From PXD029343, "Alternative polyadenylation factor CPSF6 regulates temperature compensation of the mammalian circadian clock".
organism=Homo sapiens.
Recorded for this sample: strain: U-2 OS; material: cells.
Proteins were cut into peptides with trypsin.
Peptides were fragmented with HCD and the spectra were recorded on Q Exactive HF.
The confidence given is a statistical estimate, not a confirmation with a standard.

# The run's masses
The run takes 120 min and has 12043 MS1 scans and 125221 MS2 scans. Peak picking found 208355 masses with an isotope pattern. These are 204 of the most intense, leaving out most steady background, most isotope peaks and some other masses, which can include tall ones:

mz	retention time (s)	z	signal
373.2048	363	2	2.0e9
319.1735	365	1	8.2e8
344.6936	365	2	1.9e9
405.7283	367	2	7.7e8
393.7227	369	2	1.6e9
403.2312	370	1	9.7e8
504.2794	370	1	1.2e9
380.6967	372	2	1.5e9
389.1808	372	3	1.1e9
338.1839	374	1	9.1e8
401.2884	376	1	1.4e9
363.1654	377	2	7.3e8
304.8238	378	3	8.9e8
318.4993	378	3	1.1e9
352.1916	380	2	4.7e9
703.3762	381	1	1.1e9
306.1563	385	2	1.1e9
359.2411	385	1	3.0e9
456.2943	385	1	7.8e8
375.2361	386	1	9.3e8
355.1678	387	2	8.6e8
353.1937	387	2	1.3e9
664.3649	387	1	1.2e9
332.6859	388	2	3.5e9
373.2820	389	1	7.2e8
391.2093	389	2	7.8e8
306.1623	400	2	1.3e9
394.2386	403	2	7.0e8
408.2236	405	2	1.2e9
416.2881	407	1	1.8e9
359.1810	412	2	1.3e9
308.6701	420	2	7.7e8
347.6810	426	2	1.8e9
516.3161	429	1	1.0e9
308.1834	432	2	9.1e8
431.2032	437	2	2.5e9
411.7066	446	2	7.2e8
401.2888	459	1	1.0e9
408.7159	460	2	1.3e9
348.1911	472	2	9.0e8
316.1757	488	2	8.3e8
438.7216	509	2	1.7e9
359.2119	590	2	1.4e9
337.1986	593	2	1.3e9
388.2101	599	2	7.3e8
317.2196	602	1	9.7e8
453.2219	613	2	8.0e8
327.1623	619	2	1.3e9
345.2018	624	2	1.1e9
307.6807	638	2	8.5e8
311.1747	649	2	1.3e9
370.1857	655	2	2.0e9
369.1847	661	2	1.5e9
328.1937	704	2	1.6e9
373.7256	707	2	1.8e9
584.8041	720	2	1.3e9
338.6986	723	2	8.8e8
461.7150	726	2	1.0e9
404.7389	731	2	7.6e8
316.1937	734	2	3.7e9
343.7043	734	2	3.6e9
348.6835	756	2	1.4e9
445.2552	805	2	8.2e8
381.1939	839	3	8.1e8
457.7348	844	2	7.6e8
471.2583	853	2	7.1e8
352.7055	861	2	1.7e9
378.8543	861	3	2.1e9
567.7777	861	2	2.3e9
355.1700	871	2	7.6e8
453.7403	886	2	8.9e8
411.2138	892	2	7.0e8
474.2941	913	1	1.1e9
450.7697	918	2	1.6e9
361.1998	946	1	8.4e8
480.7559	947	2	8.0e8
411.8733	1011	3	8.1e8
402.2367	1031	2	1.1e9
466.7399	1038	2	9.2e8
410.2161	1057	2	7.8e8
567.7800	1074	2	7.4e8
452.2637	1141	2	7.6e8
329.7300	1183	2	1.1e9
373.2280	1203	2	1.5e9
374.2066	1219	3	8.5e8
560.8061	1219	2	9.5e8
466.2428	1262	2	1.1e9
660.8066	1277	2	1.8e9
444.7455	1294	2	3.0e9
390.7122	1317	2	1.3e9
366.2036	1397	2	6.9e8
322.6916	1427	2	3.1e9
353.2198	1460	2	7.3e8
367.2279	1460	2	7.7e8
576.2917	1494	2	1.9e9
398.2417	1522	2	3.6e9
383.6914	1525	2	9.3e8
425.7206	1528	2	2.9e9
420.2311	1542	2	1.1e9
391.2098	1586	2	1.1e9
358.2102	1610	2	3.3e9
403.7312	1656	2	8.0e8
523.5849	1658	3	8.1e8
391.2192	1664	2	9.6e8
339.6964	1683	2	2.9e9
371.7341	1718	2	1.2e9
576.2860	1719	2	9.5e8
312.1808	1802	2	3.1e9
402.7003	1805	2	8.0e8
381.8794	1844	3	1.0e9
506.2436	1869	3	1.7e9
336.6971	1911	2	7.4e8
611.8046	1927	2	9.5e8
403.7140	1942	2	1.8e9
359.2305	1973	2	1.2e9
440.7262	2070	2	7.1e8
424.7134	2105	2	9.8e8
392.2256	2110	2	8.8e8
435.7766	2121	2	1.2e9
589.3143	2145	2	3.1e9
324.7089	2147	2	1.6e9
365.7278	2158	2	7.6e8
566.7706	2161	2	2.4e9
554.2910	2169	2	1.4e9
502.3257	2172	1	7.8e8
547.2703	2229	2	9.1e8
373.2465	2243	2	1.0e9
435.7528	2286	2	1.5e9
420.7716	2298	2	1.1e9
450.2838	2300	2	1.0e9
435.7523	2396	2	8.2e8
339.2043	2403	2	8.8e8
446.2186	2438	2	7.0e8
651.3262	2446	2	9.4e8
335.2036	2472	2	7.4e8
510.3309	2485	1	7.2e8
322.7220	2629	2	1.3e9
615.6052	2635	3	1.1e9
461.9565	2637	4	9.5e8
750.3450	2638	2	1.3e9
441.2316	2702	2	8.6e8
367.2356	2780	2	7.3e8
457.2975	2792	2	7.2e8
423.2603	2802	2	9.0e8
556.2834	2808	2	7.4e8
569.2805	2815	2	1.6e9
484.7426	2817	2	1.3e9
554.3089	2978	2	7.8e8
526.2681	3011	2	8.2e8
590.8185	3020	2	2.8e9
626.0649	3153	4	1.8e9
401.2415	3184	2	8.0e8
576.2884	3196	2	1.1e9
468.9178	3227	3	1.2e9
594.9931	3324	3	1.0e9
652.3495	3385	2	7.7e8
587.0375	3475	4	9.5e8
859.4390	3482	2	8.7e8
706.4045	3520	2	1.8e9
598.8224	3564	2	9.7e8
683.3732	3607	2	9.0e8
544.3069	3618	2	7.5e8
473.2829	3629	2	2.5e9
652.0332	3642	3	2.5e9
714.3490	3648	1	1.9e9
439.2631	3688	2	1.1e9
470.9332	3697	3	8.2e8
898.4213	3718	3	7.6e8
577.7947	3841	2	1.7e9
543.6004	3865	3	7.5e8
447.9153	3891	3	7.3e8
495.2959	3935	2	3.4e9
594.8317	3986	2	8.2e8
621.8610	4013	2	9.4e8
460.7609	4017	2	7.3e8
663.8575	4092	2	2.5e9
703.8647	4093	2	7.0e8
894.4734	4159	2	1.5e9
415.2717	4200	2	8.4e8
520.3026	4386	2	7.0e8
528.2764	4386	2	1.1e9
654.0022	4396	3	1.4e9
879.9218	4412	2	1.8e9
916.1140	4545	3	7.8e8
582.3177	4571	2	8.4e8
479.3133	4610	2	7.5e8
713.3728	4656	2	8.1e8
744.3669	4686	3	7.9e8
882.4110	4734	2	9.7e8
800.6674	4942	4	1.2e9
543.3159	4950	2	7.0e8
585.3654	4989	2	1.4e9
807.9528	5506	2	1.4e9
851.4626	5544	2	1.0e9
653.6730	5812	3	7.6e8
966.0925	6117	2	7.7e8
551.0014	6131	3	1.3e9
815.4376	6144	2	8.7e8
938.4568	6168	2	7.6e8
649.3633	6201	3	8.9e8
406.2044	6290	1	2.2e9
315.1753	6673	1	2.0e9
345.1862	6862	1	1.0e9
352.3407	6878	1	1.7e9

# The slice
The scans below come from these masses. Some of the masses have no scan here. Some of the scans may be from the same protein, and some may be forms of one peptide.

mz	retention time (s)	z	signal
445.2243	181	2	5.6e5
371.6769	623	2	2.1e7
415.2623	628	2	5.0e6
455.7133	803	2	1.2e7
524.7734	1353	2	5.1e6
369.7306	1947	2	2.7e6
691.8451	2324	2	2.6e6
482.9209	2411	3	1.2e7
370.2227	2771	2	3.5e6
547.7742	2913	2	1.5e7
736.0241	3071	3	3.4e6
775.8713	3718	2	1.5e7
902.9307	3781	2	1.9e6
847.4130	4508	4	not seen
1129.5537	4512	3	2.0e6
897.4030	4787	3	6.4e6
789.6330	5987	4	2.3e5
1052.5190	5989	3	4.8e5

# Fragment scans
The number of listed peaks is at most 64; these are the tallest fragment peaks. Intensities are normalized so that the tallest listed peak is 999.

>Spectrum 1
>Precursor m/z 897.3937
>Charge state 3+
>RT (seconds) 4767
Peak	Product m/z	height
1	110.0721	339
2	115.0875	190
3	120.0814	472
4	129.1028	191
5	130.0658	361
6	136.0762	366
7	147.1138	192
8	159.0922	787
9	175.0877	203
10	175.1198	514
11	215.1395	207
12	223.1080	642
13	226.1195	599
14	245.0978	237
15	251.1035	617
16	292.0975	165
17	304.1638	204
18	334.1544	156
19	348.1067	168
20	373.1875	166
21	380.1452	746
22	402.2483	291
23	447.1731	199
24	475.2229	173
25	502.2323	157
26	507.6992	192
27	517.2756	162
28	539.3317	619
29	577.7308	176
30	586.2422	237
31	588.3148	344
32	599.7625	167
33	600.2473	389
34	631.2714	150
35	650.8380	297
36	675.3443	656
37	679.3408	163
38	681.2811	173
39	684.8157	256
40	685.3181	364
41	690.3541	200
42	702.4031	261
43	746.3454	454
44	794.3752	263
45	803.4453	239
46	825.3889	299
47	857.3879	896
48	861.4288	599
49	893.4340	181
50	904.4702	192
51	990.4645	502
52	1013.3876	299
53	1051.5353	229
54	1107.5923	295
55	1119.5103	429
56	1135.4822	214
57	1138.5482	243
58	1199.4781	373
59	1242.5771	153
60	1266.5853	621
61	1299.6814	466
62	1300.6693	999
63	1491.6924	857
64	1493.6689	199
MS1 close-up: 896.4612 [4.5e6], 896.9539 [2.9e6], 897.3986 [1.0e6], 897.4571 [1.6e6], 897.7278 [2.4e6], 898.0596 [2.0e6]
Top candidate: ANHGPGM[Oxidation]AM[Oxidation]NWPQFEEWSADLNR, 99%
Source protein: Protein kinase C and casein kinase substrate in neurons protein 2 (PACSIN2, Q9UNF0)
Marked peaks: {"imm H": 110.0721, "imm F": 120.0814, "imm W": 159.0922, "y1": 175.1198, "int(PQF)": 373.1875, "y3": 402.2483, "int(PQFE)": 502.2323, "y4": 517.2756, "y5": 588.3148, "b11²⁺": 600.2473, "int(PQFEE)": 631.2714, "y6": 675.3443, "b7": 681.2811, "y12²⁺": 746.3454, "y7": 861.4288, "y8": 990.4645, "b10": 1013.3876, "y9": 1119.5103, "b11-CH4SO": 1135.4822, "b11": 1199.4781, "y10": 1266.5853, "y12": 1491.6924}

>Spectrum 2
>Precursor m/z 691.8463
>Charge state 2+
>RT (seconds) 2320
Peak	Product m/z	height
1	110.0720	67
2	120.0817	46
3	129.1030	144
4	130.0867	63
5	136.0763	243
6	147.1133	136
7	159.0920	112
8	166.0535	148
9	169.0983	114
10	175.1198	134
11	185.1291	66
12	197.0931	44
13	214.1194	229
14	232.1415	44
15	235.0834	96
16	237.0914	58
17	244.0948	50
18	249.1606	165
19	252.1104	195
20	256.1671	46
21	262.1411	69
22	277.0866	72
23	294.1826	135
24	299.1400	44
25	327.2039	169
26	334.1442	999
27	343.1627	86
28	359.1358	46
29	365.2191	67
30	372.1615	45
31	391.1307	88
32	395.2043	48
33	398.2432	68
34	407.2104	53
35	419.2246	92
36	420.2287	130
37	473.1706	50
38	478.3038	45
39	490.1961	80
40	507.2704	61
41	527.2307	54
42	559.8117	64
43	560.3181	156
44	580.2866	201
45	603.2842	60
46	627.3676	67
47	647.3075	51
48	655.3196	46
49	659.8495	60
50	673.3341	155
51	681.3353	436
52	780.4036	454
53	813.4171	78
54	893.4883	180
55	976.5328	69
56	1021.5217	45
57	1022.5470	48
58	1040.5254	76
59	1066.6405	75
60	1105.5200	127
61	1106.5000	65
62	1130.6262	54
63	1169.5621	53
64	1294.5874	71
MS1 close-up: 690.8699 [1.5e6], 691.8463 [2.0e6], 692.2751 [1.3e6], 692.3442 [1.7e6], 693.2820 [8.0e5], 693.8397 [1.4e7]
Top candidate: VNEM[Oxidation]IVTGQYGR, 99%
Source protein: Large ribosomal subunit protein bL21m (MRPL21, Q7Z2W9)
Marked peaks: {"imm Y": 136.0763, "y1": 175.1198, "b2-NH3": 197.0931, "b2": 214.1194, "y2": 232.1415, "b3": 343.1627, "int(NEM[Oxidation])": 391.1307, "y3": 395.2043, "b4-NH3": 473.1706, "b4": 490.1961, "y5": 580.2866, "b5": 603.2842, "y6": 681.3353, "y7": 780.4036, "y8": 893.4883, "y9": 1040.5254, "y10": 1169.5621}

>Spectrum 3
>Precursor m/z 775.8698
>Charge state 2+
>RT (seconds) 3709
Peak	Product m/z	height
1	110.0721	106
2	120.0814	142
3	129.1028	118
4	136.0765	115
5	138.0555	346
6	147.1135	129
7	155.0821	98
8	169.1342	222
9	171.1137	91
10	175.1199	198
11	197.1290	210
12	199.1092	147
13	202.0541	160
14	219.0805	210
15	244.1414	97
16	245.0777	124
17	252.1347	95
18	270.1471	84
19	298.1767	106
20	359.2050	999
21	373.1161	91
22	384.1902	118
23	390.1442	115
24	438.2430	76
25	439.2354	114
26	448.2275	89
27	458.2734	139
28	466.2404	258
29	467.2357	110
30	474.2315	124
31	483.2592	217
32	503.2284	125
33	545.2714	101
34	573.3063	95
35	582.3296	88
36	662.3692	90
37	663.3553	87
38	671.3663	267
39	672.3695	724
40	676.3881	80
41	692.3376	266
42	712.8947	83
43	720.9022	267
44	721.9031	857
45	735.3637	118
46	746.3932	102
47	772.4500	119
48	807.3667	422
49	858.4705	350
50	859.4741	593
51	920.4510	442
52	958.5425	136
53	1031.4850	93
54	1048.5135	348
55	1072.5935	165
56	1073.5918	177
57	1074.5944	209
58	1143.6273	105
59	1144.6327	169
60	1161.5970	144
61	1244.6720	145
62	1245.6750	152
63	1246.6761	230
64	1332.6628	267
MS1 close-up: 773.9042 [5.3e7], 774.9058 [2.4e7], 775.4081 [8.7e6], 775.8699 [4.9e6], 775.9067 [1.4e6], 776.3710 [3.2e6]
Top candidate: AM[Oxidation]GNLQIDFADPSR, 99%
Source protein: Guanine nucleotide-binding protein G(i) subunit alpha-2 (GNAI2, P04899)
Marked peaks: {"imm F": 120.0814, "b2-CH4SO": 155.0821, "y1": 175.1199, "b2": 219.0805, "y2-H2O": 244.1414, "y3": 359.2050, "b4-NH3": 373.1161, "b4": 390.1442, "y4": 474.2315, "b5": 503.2284, "y5": 545.2714, "y6": 692.3376, "y7": 807.3667, "y8": 920.4510, "y9-NH3": 1031.4850, "y9": 1048.5135, "y10": 1161.5970, "y12": 1332.6628}

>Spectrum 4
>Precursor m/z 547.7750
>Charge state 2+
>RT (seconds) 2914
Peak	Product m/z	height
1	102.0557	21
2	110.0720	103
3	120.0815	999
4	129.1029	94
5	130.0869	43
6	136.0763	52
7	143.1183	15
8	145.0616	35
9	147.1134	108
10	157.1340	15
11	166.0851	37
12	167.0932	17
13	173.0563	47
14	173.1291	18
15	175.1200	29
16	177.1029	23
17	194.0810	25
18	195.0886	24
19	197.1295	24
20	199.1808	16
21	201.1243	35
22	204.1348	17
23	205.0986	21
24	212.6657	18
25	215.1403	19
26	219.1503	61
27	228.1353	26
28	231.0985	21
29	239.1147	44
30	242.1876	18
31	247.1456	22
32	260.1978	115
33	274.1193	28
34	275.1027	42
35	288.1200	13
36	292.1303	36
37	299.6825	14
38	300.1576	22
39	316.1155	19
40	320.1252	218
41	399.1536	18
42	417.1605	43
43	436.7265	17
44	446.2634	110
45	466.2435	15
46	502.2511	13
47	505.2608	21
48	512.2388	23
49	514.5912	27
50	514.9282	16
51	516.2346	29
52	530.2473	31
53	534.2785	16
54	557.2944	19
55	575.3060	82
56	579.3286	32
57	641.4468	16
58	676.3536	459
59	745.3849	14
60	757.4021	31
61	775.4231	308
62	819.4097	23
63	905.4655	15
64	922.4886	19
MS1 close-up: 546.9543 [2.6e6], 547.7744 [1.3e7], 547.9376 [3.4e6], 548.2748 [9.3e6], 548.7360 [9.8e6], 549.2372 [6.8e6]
Top candidate: DGFVTEGELK, 99%
Source protein: a variant or close relative of Calumenin (CALU, O43852)
Marked peaks: {"imm E": 102.0557, "imm F": 120.0815, "y1-H2O": 129.1029, "y1-NH3": 130.0869, "a2": 145.0616, "y1": 147.1134, "b2": 173.0563, "int(VT-CO)": 173.1291, "int(GF-CO)": 177.1029, "int(VT)": 201.1243, "int(GF)": 205.0986, "int(FV-CO)": 219.1503, "int(TE)": 231.0985, "y2-H2O": 242.1876, "int(FV)": 247.1456, "y2": 260.1978, "int(TEG)": 288.1200, "a3": 292.1303, "int(GEL)": 300.1576, "int(EGE)": 316.1155, "b3": 320.1252, "int(TEGE)": 417.1605, "y4": 446.2634, "y5-H2O": 557.2944, "y5": 575.3060, "y6": 676.3536, "y7": 775.4231, "y8-NH3": 905.4655, "y8": 922.4886}

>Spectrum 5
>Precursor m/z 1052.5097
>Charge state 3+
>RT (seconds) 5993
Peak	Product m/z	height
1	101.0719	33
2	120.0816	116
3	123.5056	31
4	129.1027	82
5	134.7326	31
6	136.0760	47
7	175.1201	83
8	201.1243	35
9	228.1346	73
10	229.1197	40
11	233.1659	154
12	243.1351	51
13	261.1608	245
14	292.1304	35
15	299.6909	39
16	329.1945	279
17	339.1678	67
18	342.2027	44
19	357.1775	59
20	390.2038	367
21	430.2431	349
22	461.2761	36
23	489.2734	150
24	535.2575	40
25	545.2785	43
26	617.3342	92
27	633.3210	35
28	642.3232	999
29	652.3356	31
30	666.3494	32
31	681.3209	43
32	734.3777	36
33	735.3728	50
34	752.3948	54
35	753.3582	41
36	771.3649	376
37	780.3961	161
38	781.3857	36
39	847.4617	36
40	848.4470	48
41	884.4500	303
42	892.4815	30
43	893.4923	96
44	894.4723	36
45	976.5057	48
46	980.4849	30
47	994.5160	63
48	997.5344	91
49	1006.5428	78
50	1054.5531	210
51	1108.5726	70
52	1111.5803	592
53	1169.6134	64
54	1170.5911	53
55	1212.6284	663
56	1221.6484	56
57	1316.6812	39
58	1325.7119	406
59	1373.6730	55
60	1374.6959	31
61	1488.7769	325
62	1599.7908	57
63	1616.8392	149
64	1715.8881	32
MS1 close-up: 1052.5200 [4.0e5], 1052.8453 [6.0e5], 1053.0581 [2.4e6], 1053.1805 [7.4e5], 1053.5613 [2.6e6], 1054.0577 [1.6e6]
Top candidate: GNKPDFHLAM[Oxidation]PTEQAEGFYNSFLEQLR, 90%
Source protein: D-aminoacyl-tRNA deacylase 1 (DTD1, Q8TEA8)
Marked peaks: {"imm Q": 101.0719, "imm F": 120.0816, "imm Y": 136.0760, "y1": 175.1201, "y7": 892.4815, "b9": 980.4849, "y8": 1006.5428, "y9": 1169.6134, "y10": 1316.6812, "y11": 1373.6730}
Probable co-eluting peptide: FLEVQYLTGGLIEPDTPGR [z=2] - b2 261.1608, y3 329.1945, b3 390.2038, y4 430.2431, b4 489.2734, b5 617.3342, y6 642.3232, y7 771.3649, b6 780.3961, y8 884.4500, y9 997.5344, y10 1054.5531, b10 1108.5726, y11 1111.5803, y12 1212.6284, y13 1325.7119, y14 1488.7769, y15 1616.8392

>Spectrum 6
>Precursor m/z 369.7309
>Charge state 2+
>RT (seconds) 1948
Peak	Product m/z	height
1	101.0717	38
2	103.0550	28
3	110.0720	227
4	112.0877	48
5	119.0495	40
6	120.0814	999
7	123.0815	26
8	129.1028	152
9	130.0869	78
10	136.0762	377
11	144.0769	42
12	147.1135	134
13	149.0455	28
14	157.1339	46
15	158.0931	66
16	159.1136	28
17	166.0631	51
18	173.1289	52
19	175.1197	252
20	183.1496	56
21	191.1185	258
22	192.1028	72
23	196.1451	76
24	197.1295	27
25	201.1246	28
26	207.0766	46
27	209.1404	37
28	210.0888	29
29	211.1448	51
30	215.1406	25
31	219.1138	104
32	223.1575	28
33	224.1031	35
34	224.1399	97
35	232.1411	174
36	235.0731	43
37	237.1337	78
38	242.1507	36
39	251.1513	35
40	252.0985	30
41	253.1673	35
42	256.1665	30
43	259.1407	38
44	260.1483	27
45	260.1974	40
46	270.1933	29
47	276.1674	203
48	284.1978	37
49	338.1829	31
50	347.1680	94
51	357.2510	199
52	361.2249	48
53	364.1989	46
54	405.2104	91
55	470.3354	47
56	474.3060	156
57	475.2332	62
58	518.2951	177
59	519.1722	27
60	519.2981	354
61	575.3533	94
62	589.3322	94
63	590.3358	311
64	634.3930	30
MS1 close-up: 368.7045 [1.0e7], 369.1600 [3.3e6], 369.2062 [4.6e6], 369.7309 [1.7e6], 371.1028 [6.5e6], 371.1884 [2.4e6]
Top candidate: NGPLPLK, 90%
Source protein: Polycomb complex protein BMI-1 (BMI1, P35226) (or a close relative)
Marked peaks: {"y1-H2O": 129.1028, "y1-NH3": 130.0869, "a2": 144.0769, "y1": 147.1135, "b3-NH3": 252.0985, "y2": 260.1974, "y5²⁺": 284.1978, "y3": 357.2510, "b4-H2O": 364.1989, "y4": 470.3354}

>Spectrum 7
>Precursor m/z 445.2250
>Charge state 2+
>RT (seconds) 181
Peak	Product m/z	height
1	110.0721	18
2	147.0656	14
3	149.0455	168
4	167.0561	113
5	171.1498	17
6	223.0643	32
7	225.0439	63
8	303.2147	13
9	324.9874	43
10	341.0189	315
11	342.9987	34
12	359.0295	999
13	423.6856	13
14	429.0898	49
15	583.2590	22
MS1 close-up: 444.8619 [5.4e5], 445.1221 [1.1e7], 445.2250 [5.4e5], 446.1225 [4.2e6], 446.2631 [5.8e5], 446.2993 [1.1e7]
Top candidate: EEVNDKR, 60% / none of these, 40%
Source protein: Polycomb complex protein BMI-1 (BMI1, P35226), if the peptide is right
Marked peaks: {"y2": 303.2147}

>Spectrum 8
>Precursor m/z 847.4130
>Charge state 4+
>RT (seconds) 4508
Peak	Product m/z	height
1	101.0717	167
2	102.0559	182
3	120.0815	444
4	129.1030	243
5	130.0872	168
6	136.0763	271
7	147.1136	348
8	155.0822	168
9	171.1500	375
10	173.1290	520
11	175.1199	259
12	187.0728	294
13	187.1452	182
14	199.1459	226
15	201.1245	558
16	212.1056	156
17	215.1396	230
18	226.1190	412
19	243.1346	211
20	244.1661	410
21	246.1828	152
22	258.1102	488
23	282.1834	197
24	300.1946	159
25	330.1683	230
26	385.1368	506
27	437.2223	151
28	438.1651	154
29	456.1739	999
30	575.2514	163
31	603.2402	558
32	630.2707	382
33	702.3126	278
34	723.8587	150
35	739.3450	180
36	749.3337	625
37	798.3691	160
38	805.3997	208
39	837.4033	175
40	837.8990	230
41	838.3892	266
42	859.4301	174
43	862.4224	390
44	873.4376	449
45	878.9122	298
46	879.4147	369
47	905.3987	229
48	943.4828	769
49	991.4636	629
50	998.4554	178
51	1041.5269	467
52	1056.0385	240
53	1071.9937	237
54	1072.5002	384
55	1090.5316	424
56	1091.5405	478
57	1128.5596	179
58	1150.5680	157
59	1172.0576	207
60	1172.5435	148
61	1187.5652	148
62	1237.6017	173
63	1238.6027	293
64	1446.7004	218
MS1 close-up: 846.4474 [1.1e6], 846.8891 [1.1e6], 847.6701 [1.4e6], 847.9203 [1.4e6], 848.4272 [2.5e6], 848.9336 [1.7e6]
Top candidate: FGAYM[Oxidation]QVHIQNDGPVTIELESPAPGTATSDPK, 60% / none of these, 40%
Source protein: D-aminoacyl-tRNA deacylase 1 (DTD1, Q8TEA8), if the peptide is right
Marked peaks: {"imm Q": 101.0717, "imm E": 102.0559, "imm F": 120.0815, "y1-H2O": 129.1030, "y1-NH3": 130.0872, "imm Y": 136.0763, "y1": 147.1136, "int(APG)": 226.1190, "y2": 244.1661, "int(LES)": 330.1683, "y9²⁺": 437.2223, "b12-NH3²⁺": 702.3126, "b15²⁺": 837.4033, "b15²⁺ iso1": 837.8990, "y9": 873.4376, "b16-H2O²⁺": 878.9122, "b16-NH3²⁺": 879.4147, "y11": 1041.5269, "y12": 1128.5596}

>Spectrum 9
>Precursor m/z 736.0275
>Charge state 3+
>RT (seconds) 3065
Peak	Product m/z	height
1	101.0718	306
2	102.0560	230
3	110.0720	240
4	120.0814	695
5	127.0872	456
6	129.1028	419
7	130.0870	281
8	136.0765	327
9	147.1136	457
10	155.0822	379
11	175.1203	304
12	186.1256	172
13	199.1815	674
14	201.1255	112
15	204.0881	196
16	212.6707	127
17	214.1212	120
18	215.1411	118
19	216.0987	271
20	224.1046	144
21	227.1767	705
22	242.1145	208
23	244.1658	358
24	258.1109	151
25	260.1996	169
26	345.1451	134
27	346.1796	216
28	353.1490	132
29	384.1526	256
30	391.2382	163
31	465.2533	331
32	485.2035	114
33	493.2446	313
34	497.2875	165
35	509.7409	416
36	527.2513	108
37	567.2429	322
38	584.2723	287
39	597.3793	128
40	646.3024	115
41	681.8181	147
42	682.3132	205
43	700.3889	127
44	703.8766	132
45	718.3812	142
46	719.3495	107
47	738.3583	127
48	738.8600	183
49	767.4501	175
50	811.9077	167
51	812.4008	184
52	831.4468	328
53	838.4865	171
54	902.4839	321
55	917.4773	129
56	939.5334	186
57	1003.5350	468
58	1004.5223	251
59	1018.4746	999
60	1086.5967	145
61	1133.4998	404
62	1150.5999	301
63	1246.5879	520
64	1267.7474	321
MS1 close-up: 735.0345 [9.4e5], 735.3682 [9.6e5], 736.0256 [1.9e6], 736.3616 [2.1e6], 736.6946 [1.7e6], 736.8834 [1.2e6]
Top candidate: GPSENVSQEQFTASM[Oxidation]SHLLK, 99%
Source protein: MTOR-associated protein MEAK7 (MEAK7, Q6P9B6)
Marked peaks: {"imm Q": 101.0718, "imm E": 102.0560, "imm H": 110.0720, "imm F": 120.0814, "a2": 127.0872, "y1-H2O": 129.1028, "y1-NH3": 130.0870, "y1": 147.1136, "b2": 155.0822, "a3": 214.1212, "b3-H2O": 224.1046, "b3": 242.1145, "y2": 260.1996, "int(SQE)": 345.1451, "b4-H2O": 353.1490, "b5": 485.2035, "int(PSENV)": 527.2513, "b6-NH3": 567.2429, "b6": 584.2723, "y5": 597.3793, "y7-CH4SO": 767.4501, "y14²⁺": 811.9077, "y7": 831.4468, "y8-CH4SO": 838.4865, "y8": 902.4839, "y9-CH4SO": 939.5334, "y9": 1003.5350, "y10-CH4SO": 1086.5967, "y10": 1150.5999}

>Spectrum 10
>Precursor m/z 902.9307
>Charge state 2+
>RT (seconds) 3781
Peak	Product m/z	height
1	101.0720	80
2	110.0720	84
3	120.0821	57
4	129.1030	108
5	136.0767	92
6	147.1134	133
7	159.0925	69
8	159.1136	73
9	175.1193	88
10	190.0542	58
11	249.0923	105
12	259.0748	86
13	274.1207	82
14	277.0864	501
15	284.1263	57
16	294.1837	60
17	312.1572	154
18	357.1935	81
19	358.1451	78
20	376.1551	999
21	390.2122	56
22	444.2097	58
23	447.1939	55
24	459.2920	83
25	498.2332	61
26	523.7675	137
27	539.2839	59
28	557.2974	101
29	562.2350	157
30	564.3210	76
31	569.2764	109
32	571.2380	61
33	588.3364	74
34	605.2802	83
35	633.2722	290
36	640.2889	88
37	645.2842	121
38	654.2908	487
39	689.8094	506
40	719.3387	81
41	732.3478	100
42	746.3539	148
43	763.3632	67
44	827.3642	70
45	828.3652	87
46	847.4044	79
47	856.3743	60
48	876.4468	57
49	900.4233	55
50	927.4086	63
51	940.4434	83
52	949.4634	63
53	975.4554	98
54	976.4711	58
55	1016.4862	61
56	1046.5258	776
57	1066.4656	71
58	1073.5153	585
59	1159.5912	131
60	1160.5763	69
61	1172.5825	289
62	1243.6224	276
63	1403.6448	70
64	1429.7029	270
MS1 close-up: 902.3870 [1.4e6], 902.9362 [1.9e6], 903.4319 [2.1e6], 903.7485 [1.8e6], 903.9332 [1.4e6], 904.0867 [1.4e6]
Top candidate: M[Oxidation]EVWAVGDPSEEQLAK, 99%
Source protein: MTOR-associated protein MEAK7 (MEAK7, Q6P9B6)
Marked peaks: {"imm Q": 101.0720, "y1-H2O": 129.1030, "y1": 147.1134, "imm W": 159.0925, "a2": 249.0923, "b2-H2O": 259.0748, "b2": 277.0864, "b3-CH4SO": 312.1572, "int(VWA)": 357.1935, "b3-H2O": 358.1451, "b3": 376.1551, "y4": 459.2920, "b4-CH4SO": 498.2332, "b4": 562.2350, "b5-CH4SO": 569.2764, "int(PSEEQ)": 571.2380, "y5": 588.3364, "a5": 605.2802, "b5": 633.2722, "b6": 732.3478, "y9": 1016.4862, "y10": 1073.5153, "y11": 1172.5825, "y12": 1243.6224, "y13": 1429.7029}

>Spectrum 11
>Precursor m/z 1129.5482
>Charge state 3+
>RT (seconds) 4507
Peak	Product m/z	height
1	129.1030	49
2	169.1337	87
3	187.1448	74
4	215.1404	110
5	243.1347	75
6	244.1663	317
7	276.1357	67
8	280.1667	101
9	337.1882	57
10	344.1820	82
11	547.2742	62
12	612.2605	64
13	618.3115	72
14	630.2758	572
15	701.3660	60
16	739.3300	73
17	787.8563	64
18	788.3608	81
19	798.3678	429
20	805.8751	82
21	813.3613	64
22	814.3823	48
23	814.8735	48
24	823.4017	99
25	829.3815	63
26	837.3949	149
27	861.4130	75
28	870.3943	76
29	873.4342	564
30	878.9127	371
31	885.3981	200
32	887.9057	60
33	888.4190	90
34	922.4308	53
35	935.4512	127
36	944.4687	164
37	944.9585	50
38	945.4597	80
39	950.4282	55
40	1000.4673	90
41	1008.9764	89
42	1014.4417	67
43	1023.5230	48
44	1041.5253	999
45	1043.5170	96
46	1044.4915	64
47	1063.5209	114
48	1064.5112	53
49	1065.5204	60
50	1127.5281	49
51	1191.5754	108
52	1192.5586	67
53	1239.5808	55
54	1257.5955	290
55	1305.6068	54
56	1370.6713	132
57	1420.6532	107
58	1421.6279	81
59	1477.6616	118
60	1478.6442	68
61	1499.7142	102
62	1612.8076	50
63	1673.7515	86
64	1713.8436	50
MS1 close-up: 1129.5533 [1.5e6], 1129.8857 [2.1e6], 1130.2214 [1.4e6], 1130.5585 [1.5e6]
Top candidate: FGAYM[Oxidation]QVHIQNDGPVTIELESPAPGTATSDPK, 99%
Source protein: D-aminoacyl-tRNA deacylase 1 (DTD1, Q8TEA8)
Marked peaks: {"y1-H2O": 129.1030, "int(TI-CO)": 187.1448, "int(TI)": 215.1404, "int(IE)": 243.1347, "y2": 244.1663, "b3": 276.1357, "int(TIE)": 344.1820, "y5": 547.2742, "y6": 618.3115, "b13²⁺": 739.3300, "b14²⁺": 787.8563, "b14²⁺ iso1": 788.3608, "b7": 813.3613, "b15²⁺": 837.3949, "y9": 873.4342, "b16-H2O²⁺": 878.9127, "b16²⁺": 887.9057, "a8": 922.4308, "b17-H2O²⁺": 935.4512, "y10": 944.4687, "b8": 950.4282, "b18-NH3²⁺": 1000.4673, "b18²⁺": 1008.9764, "y11-H2O": 1023.5230, "y11": 1041.5253, "b9": 1063.5209, "b19²⁺": 1065.5204, "b10": 1191.5754, "y13-H2O": 1239.5808, "y13": 1257.5955, "b11": 1305.6068, "y14": 1370.6713, "b12": 1420.6532, "b13": 1477.6616, "y15": 1499.7142, "y16": 1612.8076, "b15": 1673.7515, "y17": 1713.8436}

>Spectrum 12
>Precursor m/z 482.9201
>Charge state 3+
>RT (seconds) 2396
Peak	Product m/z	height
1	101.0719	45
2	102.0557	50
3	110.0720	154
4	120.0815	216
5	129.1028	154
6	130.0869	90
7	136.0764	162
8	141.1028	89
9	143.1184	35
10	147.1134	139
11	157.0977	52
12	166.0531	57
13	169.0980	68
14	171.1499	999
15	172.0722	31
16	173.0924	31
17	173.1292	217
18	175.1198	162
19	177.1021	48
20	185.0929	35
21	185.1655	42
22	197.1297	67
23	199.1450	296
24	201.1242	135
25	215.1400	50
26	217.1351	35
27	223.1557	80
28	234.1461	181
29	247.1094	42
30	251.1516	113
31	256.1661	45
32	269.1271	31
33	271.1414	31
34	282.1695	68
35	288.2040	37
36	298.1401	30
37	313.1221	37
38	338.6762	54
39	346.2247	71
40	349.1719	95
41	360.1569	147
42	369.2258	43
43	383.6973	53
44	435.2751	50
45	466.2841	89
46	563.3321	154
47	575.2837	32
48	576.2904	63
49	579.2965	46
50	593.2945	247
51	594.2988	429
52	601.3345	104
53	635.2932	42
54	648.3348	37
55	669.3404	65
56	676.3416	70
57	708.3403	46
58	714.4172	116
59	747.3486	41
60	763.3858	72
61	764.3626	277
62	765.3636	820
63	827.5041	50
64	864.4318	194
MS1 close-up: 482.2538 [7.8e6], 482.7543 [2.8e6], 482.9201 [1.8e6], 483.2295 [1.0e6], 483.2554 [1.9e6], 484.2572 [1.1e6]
Top candidate: APPAELSM[Oxidation]APPPPR, 90%
Source protein: E3 ubiquitin-protein ligase Hakai (CBLL1, Q75N03)
Marked peaks: {"imm E": 102.0557, "a2": 141.1028, "b2": 169.0980, "y1": 175.1198, "y5²⁺": 282.1695, "y3": 369.2258, "y4": 466.2841, "y5": 563.3321, "b7-H2O": 648.3348}

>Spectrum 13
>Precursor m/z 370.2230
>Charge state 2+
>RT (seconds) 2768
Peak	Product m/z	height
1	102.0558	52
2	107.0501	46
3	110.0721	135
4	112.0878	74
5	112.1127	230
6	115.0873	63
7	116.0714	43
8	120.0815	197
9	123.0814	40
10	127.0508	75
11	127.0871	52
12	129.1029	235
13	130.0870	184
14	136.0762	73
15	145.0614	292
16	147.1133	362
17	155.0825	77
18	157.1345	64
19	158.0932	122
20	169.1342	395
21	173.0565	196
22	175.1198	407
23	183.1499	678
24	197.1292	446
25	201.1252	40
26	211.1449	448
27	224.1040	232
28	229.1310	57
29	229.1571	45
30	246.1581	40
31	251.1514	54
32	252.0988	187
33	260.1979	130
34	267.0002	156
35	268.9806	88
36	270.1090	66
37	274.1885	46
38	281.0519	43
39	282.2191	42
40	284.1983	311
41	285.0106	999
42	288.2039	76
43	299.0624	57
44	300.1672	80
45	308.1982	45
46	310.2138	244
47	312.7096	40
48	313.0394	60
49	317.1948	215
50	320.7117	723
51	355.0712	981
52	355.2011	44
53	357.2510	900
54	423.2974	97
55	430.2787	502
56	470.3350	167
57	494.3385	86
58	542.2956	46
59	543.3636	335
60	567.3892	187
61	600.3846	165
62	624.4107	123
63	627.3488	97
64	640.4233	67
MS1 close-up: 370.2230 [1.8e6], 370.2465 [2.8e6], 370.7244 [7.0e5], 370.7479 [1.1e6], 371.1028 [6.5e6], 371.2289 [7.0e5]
Against scan 6, this peptide measures about 0.98 Da heavier. Shared peaks include scan 6's y1, y2, y3, y4 and y5²⁺.
Top candidate: N[Deamidated]GPLPLK, 99%
Source protein: Polycomb complex protein BMI-1 (BMI1, P35226) (or a close relative)
Marked peaks: {"y1-H2O": 129.1029, "y1-NH3": 130.0870, "a2": 145.0614, "y1": 147.1133, "b2": 173.0565, "b3-H2O": 252.0988, "y2": 260.1979, "b3": 270.1090, "y5²⁺": 284.1983, "int(PLP)": 308.1982, "y6²⁺": 312.7096, "y3": 357.2510, "y4": 470.3350, "y5": 567.3892, "y6": 624.4107}

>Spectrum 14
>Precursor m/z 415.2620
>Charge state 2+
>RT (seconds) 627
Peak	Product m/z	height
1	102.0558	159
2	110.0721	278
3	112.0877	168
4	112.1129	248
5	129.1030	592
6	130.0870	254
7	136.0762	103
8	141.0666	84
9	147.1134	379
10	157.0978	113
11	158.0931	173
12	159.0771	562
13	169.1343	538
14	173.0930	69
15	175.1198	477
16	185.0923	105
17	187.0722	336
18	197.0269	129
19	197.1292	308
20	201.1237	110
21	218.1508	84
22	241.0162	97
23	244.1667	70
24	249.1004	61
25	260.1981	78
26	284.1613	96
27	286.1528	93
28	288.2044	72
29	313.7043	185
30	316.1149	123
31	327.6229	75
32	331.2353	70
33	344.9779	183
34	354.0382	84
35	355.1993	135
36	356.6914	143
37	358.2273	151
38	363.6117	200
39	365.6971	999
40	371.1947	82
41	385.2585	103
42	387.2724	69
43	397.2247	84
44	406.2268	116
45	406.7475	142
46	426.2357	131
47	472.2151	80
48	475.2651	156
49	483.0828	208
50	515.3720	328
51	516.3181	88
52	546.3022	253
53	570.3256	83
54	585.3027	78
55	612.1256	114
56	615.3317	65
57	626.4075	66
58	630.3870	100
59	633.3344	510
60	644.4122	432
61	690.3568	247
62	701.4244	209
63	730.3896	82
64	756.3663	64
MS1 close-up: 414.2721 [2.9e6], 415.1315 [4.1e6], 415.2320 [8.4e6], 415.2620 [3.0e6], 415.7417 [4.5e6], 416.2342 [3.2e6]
Top candidate: KAEAVALK, 90%
Source protein: Golgi integral membrane protein 4 (GOLIM4, O00461)
Marked peaks: {"imm E": 102.0558, "y1-H2O": 129.1030, "y1-NH3": 130.0870, "y1": 147.1134, "y2": 260.1981, "y3": 331.2353, "prec-NH3²⁺": 406.7475, "b6": 570.3256, "y6": 630.3870, "y7": 701.4244}

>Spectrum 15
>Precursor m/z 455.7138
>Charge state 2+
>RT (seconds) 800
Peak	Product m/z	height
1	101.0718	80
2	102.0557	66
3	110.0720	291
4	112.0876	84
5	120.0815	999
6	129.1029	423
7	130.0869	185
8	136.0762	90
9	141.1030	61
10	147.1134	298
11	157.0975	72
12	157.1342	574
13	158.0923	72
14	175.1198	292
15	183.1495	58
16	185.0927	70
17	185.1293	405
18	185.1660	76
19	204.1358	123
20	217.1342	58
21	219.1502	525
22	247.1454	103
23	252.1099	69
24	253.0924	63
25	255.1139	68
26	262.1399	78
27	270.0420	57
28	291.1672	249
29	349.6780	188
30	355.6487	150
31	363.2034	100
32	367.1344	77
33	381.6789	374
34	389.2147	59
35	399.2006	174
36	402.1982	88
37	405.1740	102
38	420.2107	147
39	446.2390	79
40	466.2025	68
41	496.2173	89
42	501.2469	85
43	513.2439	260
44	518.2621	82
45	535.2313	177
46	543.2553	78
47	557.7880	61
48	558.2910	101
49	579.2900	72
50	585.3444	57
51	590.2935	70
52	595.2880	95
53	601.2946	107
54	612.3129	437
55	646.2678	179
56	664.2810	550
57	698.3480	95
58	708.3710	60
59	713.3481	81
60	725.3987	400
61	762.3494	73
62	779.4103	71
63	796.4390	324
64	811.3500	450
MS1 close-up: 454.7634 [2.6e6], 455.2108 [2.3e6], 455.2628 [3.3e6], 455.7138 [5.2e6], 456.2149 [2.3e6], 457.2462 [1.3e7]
Top candidate: VFEDESGK, 99%
Source protein: D-aminoacyl-tRNA deacylase 1 (DTD1, Q8TEA8)
Marked peaks: {"imm E": 102.0557, "imm F": 120.0815, "y1-H2O": 129.1029, "y1-NH3": 130.0869, "y1": 147.1134, "y2": 204.1358, "a2": 219.1502, "b2": 247.1454, "y3": 291.1672, "y4-H2O": 402.1982, "y4": 420.2107, "y6-H2O": 646.2678, "y6": 664.2810, "y7": 811.3500}

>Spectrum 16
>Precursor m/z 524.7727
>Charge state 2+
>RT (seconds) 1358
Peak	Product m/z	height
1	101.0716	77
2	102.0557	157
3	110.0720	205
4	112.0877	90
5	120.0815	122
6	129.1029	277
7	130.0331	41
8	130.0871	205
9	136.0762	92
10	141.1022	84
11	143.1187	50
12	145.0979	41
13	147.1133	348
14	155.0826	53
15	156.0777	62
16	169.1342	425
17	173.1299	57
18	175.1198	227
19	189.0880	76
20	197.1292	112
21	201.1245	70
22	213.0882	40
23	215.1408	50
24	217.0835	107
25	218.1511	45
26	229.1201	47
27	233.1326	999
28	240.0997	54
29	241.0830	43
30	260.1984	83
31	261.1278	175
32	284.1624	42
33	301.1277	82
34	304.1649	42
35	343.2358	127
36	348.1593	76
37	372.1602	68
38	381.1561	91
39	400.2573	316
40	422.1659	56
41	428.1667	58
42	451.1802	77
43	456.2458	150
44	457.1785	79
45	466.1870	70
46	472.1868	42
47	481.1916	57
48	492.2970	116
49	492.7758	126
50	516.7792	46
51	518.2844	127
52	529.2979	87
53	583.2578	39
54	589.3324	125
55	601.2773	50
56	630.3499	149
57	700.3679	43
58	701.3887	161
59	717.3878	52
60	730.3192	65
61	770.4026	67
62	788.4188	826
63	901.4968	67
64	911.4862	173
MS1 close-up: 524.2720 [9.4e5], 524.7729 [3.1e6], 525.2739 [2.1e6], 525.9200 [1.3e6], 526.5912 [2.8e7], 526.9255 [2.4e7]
Top candidate: M[Oxidation]ISATEGPVK, 99%
Source protein: MTOR-associated protein MEAK7 (MEAK7, Q6P9B6)
Marked peaks: {"imm E": 102.0557, "y1-H2O": 129.1029, "y1-NH3": 130.0871, "y1": 147.1133, "int(GP)": 155.0826, "int(IS-CO)": 173.1299, "b2-CH4SO": 197.1292, "int(IS)": 201.1245, "a2": 233.1326, "b2": 261.1278, "b3-CH4SO": 284.1624, "y3": 343.2358, "b3": 348.1593, "y4": 400.2573, "b5-CH4SO": 456.2458, "prec-CH4SO²⁺": 492.7758, "y5": 529.2979, "y6": 630.3499, "y7": 701.3887, "y8-H2O": 770.4026, "y8": 788.4188, "y9": 901.4968}

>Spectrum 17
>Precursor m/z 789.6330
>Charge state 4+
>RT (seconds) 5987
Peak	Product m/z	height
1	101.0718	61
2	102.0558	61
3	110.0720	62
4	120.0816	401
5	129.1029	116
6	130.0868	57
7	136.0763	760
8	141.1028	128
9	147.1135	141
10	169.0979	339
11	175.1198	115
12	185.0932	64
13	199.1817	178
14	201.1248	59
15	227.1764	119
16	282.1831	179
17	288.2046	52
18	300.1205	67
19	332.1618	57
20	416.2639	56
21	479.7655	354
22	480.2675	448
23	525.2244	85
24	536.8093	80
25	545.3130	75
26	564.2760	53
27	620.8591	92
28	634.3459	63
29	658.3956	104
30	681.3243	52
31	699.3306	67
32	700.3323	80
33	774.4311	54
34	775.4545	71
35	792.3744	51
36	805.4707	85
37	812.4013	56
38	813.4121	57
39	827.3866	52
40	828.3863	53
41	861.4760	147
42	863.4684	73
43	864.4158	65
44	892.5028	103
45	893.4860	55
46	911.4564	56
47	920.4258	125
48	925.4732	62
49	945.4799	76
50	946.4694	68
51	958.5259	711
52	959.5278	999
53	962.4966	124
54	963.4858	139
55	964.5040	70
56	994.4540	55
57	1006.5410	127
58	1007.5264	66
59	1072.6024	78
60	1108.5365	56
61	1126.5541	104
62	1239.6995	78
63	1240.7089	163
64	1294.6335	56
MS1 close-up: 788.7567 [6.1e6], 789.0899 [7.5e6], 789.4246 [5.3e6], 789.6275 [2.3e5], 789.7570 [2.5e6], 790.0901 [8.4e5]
Top candidate: GNKPDFHLAM[Oxidation]PTEQAEGFYNSFLEQLR, 90%
Source protein: D-aminoacyl-tRNA deacylase 1 (DTD1, Q8TEA8)
Marked peaks: {"imm Q": 101.0718, "imm E": 102.0558, "imm H": 110.0720, "imm F": 120.0816, "imm Y": 136.0763, "y1": 175.1198, "y2": 288.2046, "y3": 416.2639, "y4": 545.3130, "b10²⁺": 564.2760, "y5": 658.3956, "y6": 805.4707, "b15²⁺": 827.3866, "y7": 892.5028, "b17²⁺": 920.4258, "b9-H2O": 962.4966, "b9-NH3": 963.4858, "b26³⁺": 994.4540, "y8": 1006.5410}

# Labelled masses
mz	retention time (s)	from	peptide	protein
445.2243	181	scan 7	EEVNDKR (uncertain)	BMI1, if the peptide is right
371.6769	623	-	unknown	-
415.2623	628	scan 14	KAEAVALK	GOLIM4
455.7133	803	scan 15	VFEDESGK	DTD1
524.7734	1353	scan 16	M[Oxidation]ISATEGPVK	MEAK7
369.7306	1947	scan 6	NGPLPLK	BMI1 (or a close relative)
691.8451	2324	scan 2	VNEM[Oxidation]IVTGQYGR	MRPL21
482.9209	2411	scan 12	APPAELSM[Oxidation]APPPPR	CBLL1
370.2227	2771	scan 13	N[Deamidated]GPLPLK	BMI1 (or a close relative)
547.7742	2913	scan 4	DGFVTEGELK	a variant or close relative of CALU
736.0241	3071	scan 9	GPSENVSQEQFTASM[Oxidation]SHLLK	MEAK7
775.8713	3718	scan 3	AM[Oxidation]GNLQIDFADPSR	GNAI2
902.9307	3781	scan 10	M[Oxidation]EVWAVGDPSEEQLAK	MEAK7
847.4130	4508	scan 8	FGAYM[Oxidation]QVHIQNDGPVTIELESPAPGTATSDPK (uncertain)	DTD1, if the peptide is right
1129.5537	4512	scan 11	FGAYM[Oxidation]QVHIQNDGPVTIELESPAPGTATSDPK	DTD1
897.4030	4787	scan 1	ANHGPGM[Oxidation]AM[Oxidation]NWPQFEEWSADLNR	PACSIN2
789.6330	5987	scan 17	GNKPDFHLAM[Oxidation]PTEQAEGFYNSFLEQLR	DTD1
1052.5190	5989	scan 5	GNKPDFHLAM[Oxidation]PTEQAEGFYNSFLEQLR	DTD1

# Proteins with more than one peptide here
- Scans 5, 11, 15 and 17: 3 peptides of D-aminoacyl-tRNA deacylase 1 (DTD1, Q8TEA8). These scans cover residues 54-61, 88-114 and 127-158 of its 209 residues. Scan 8 may belong here too.
- Scans 9, 10 and 16: 3 peptides of MTOR-associated protein MEAK7 (MEAK7, Q6P9B6). These scans cover residues 81-100, 113-122 and 406-421 of its 456 residues.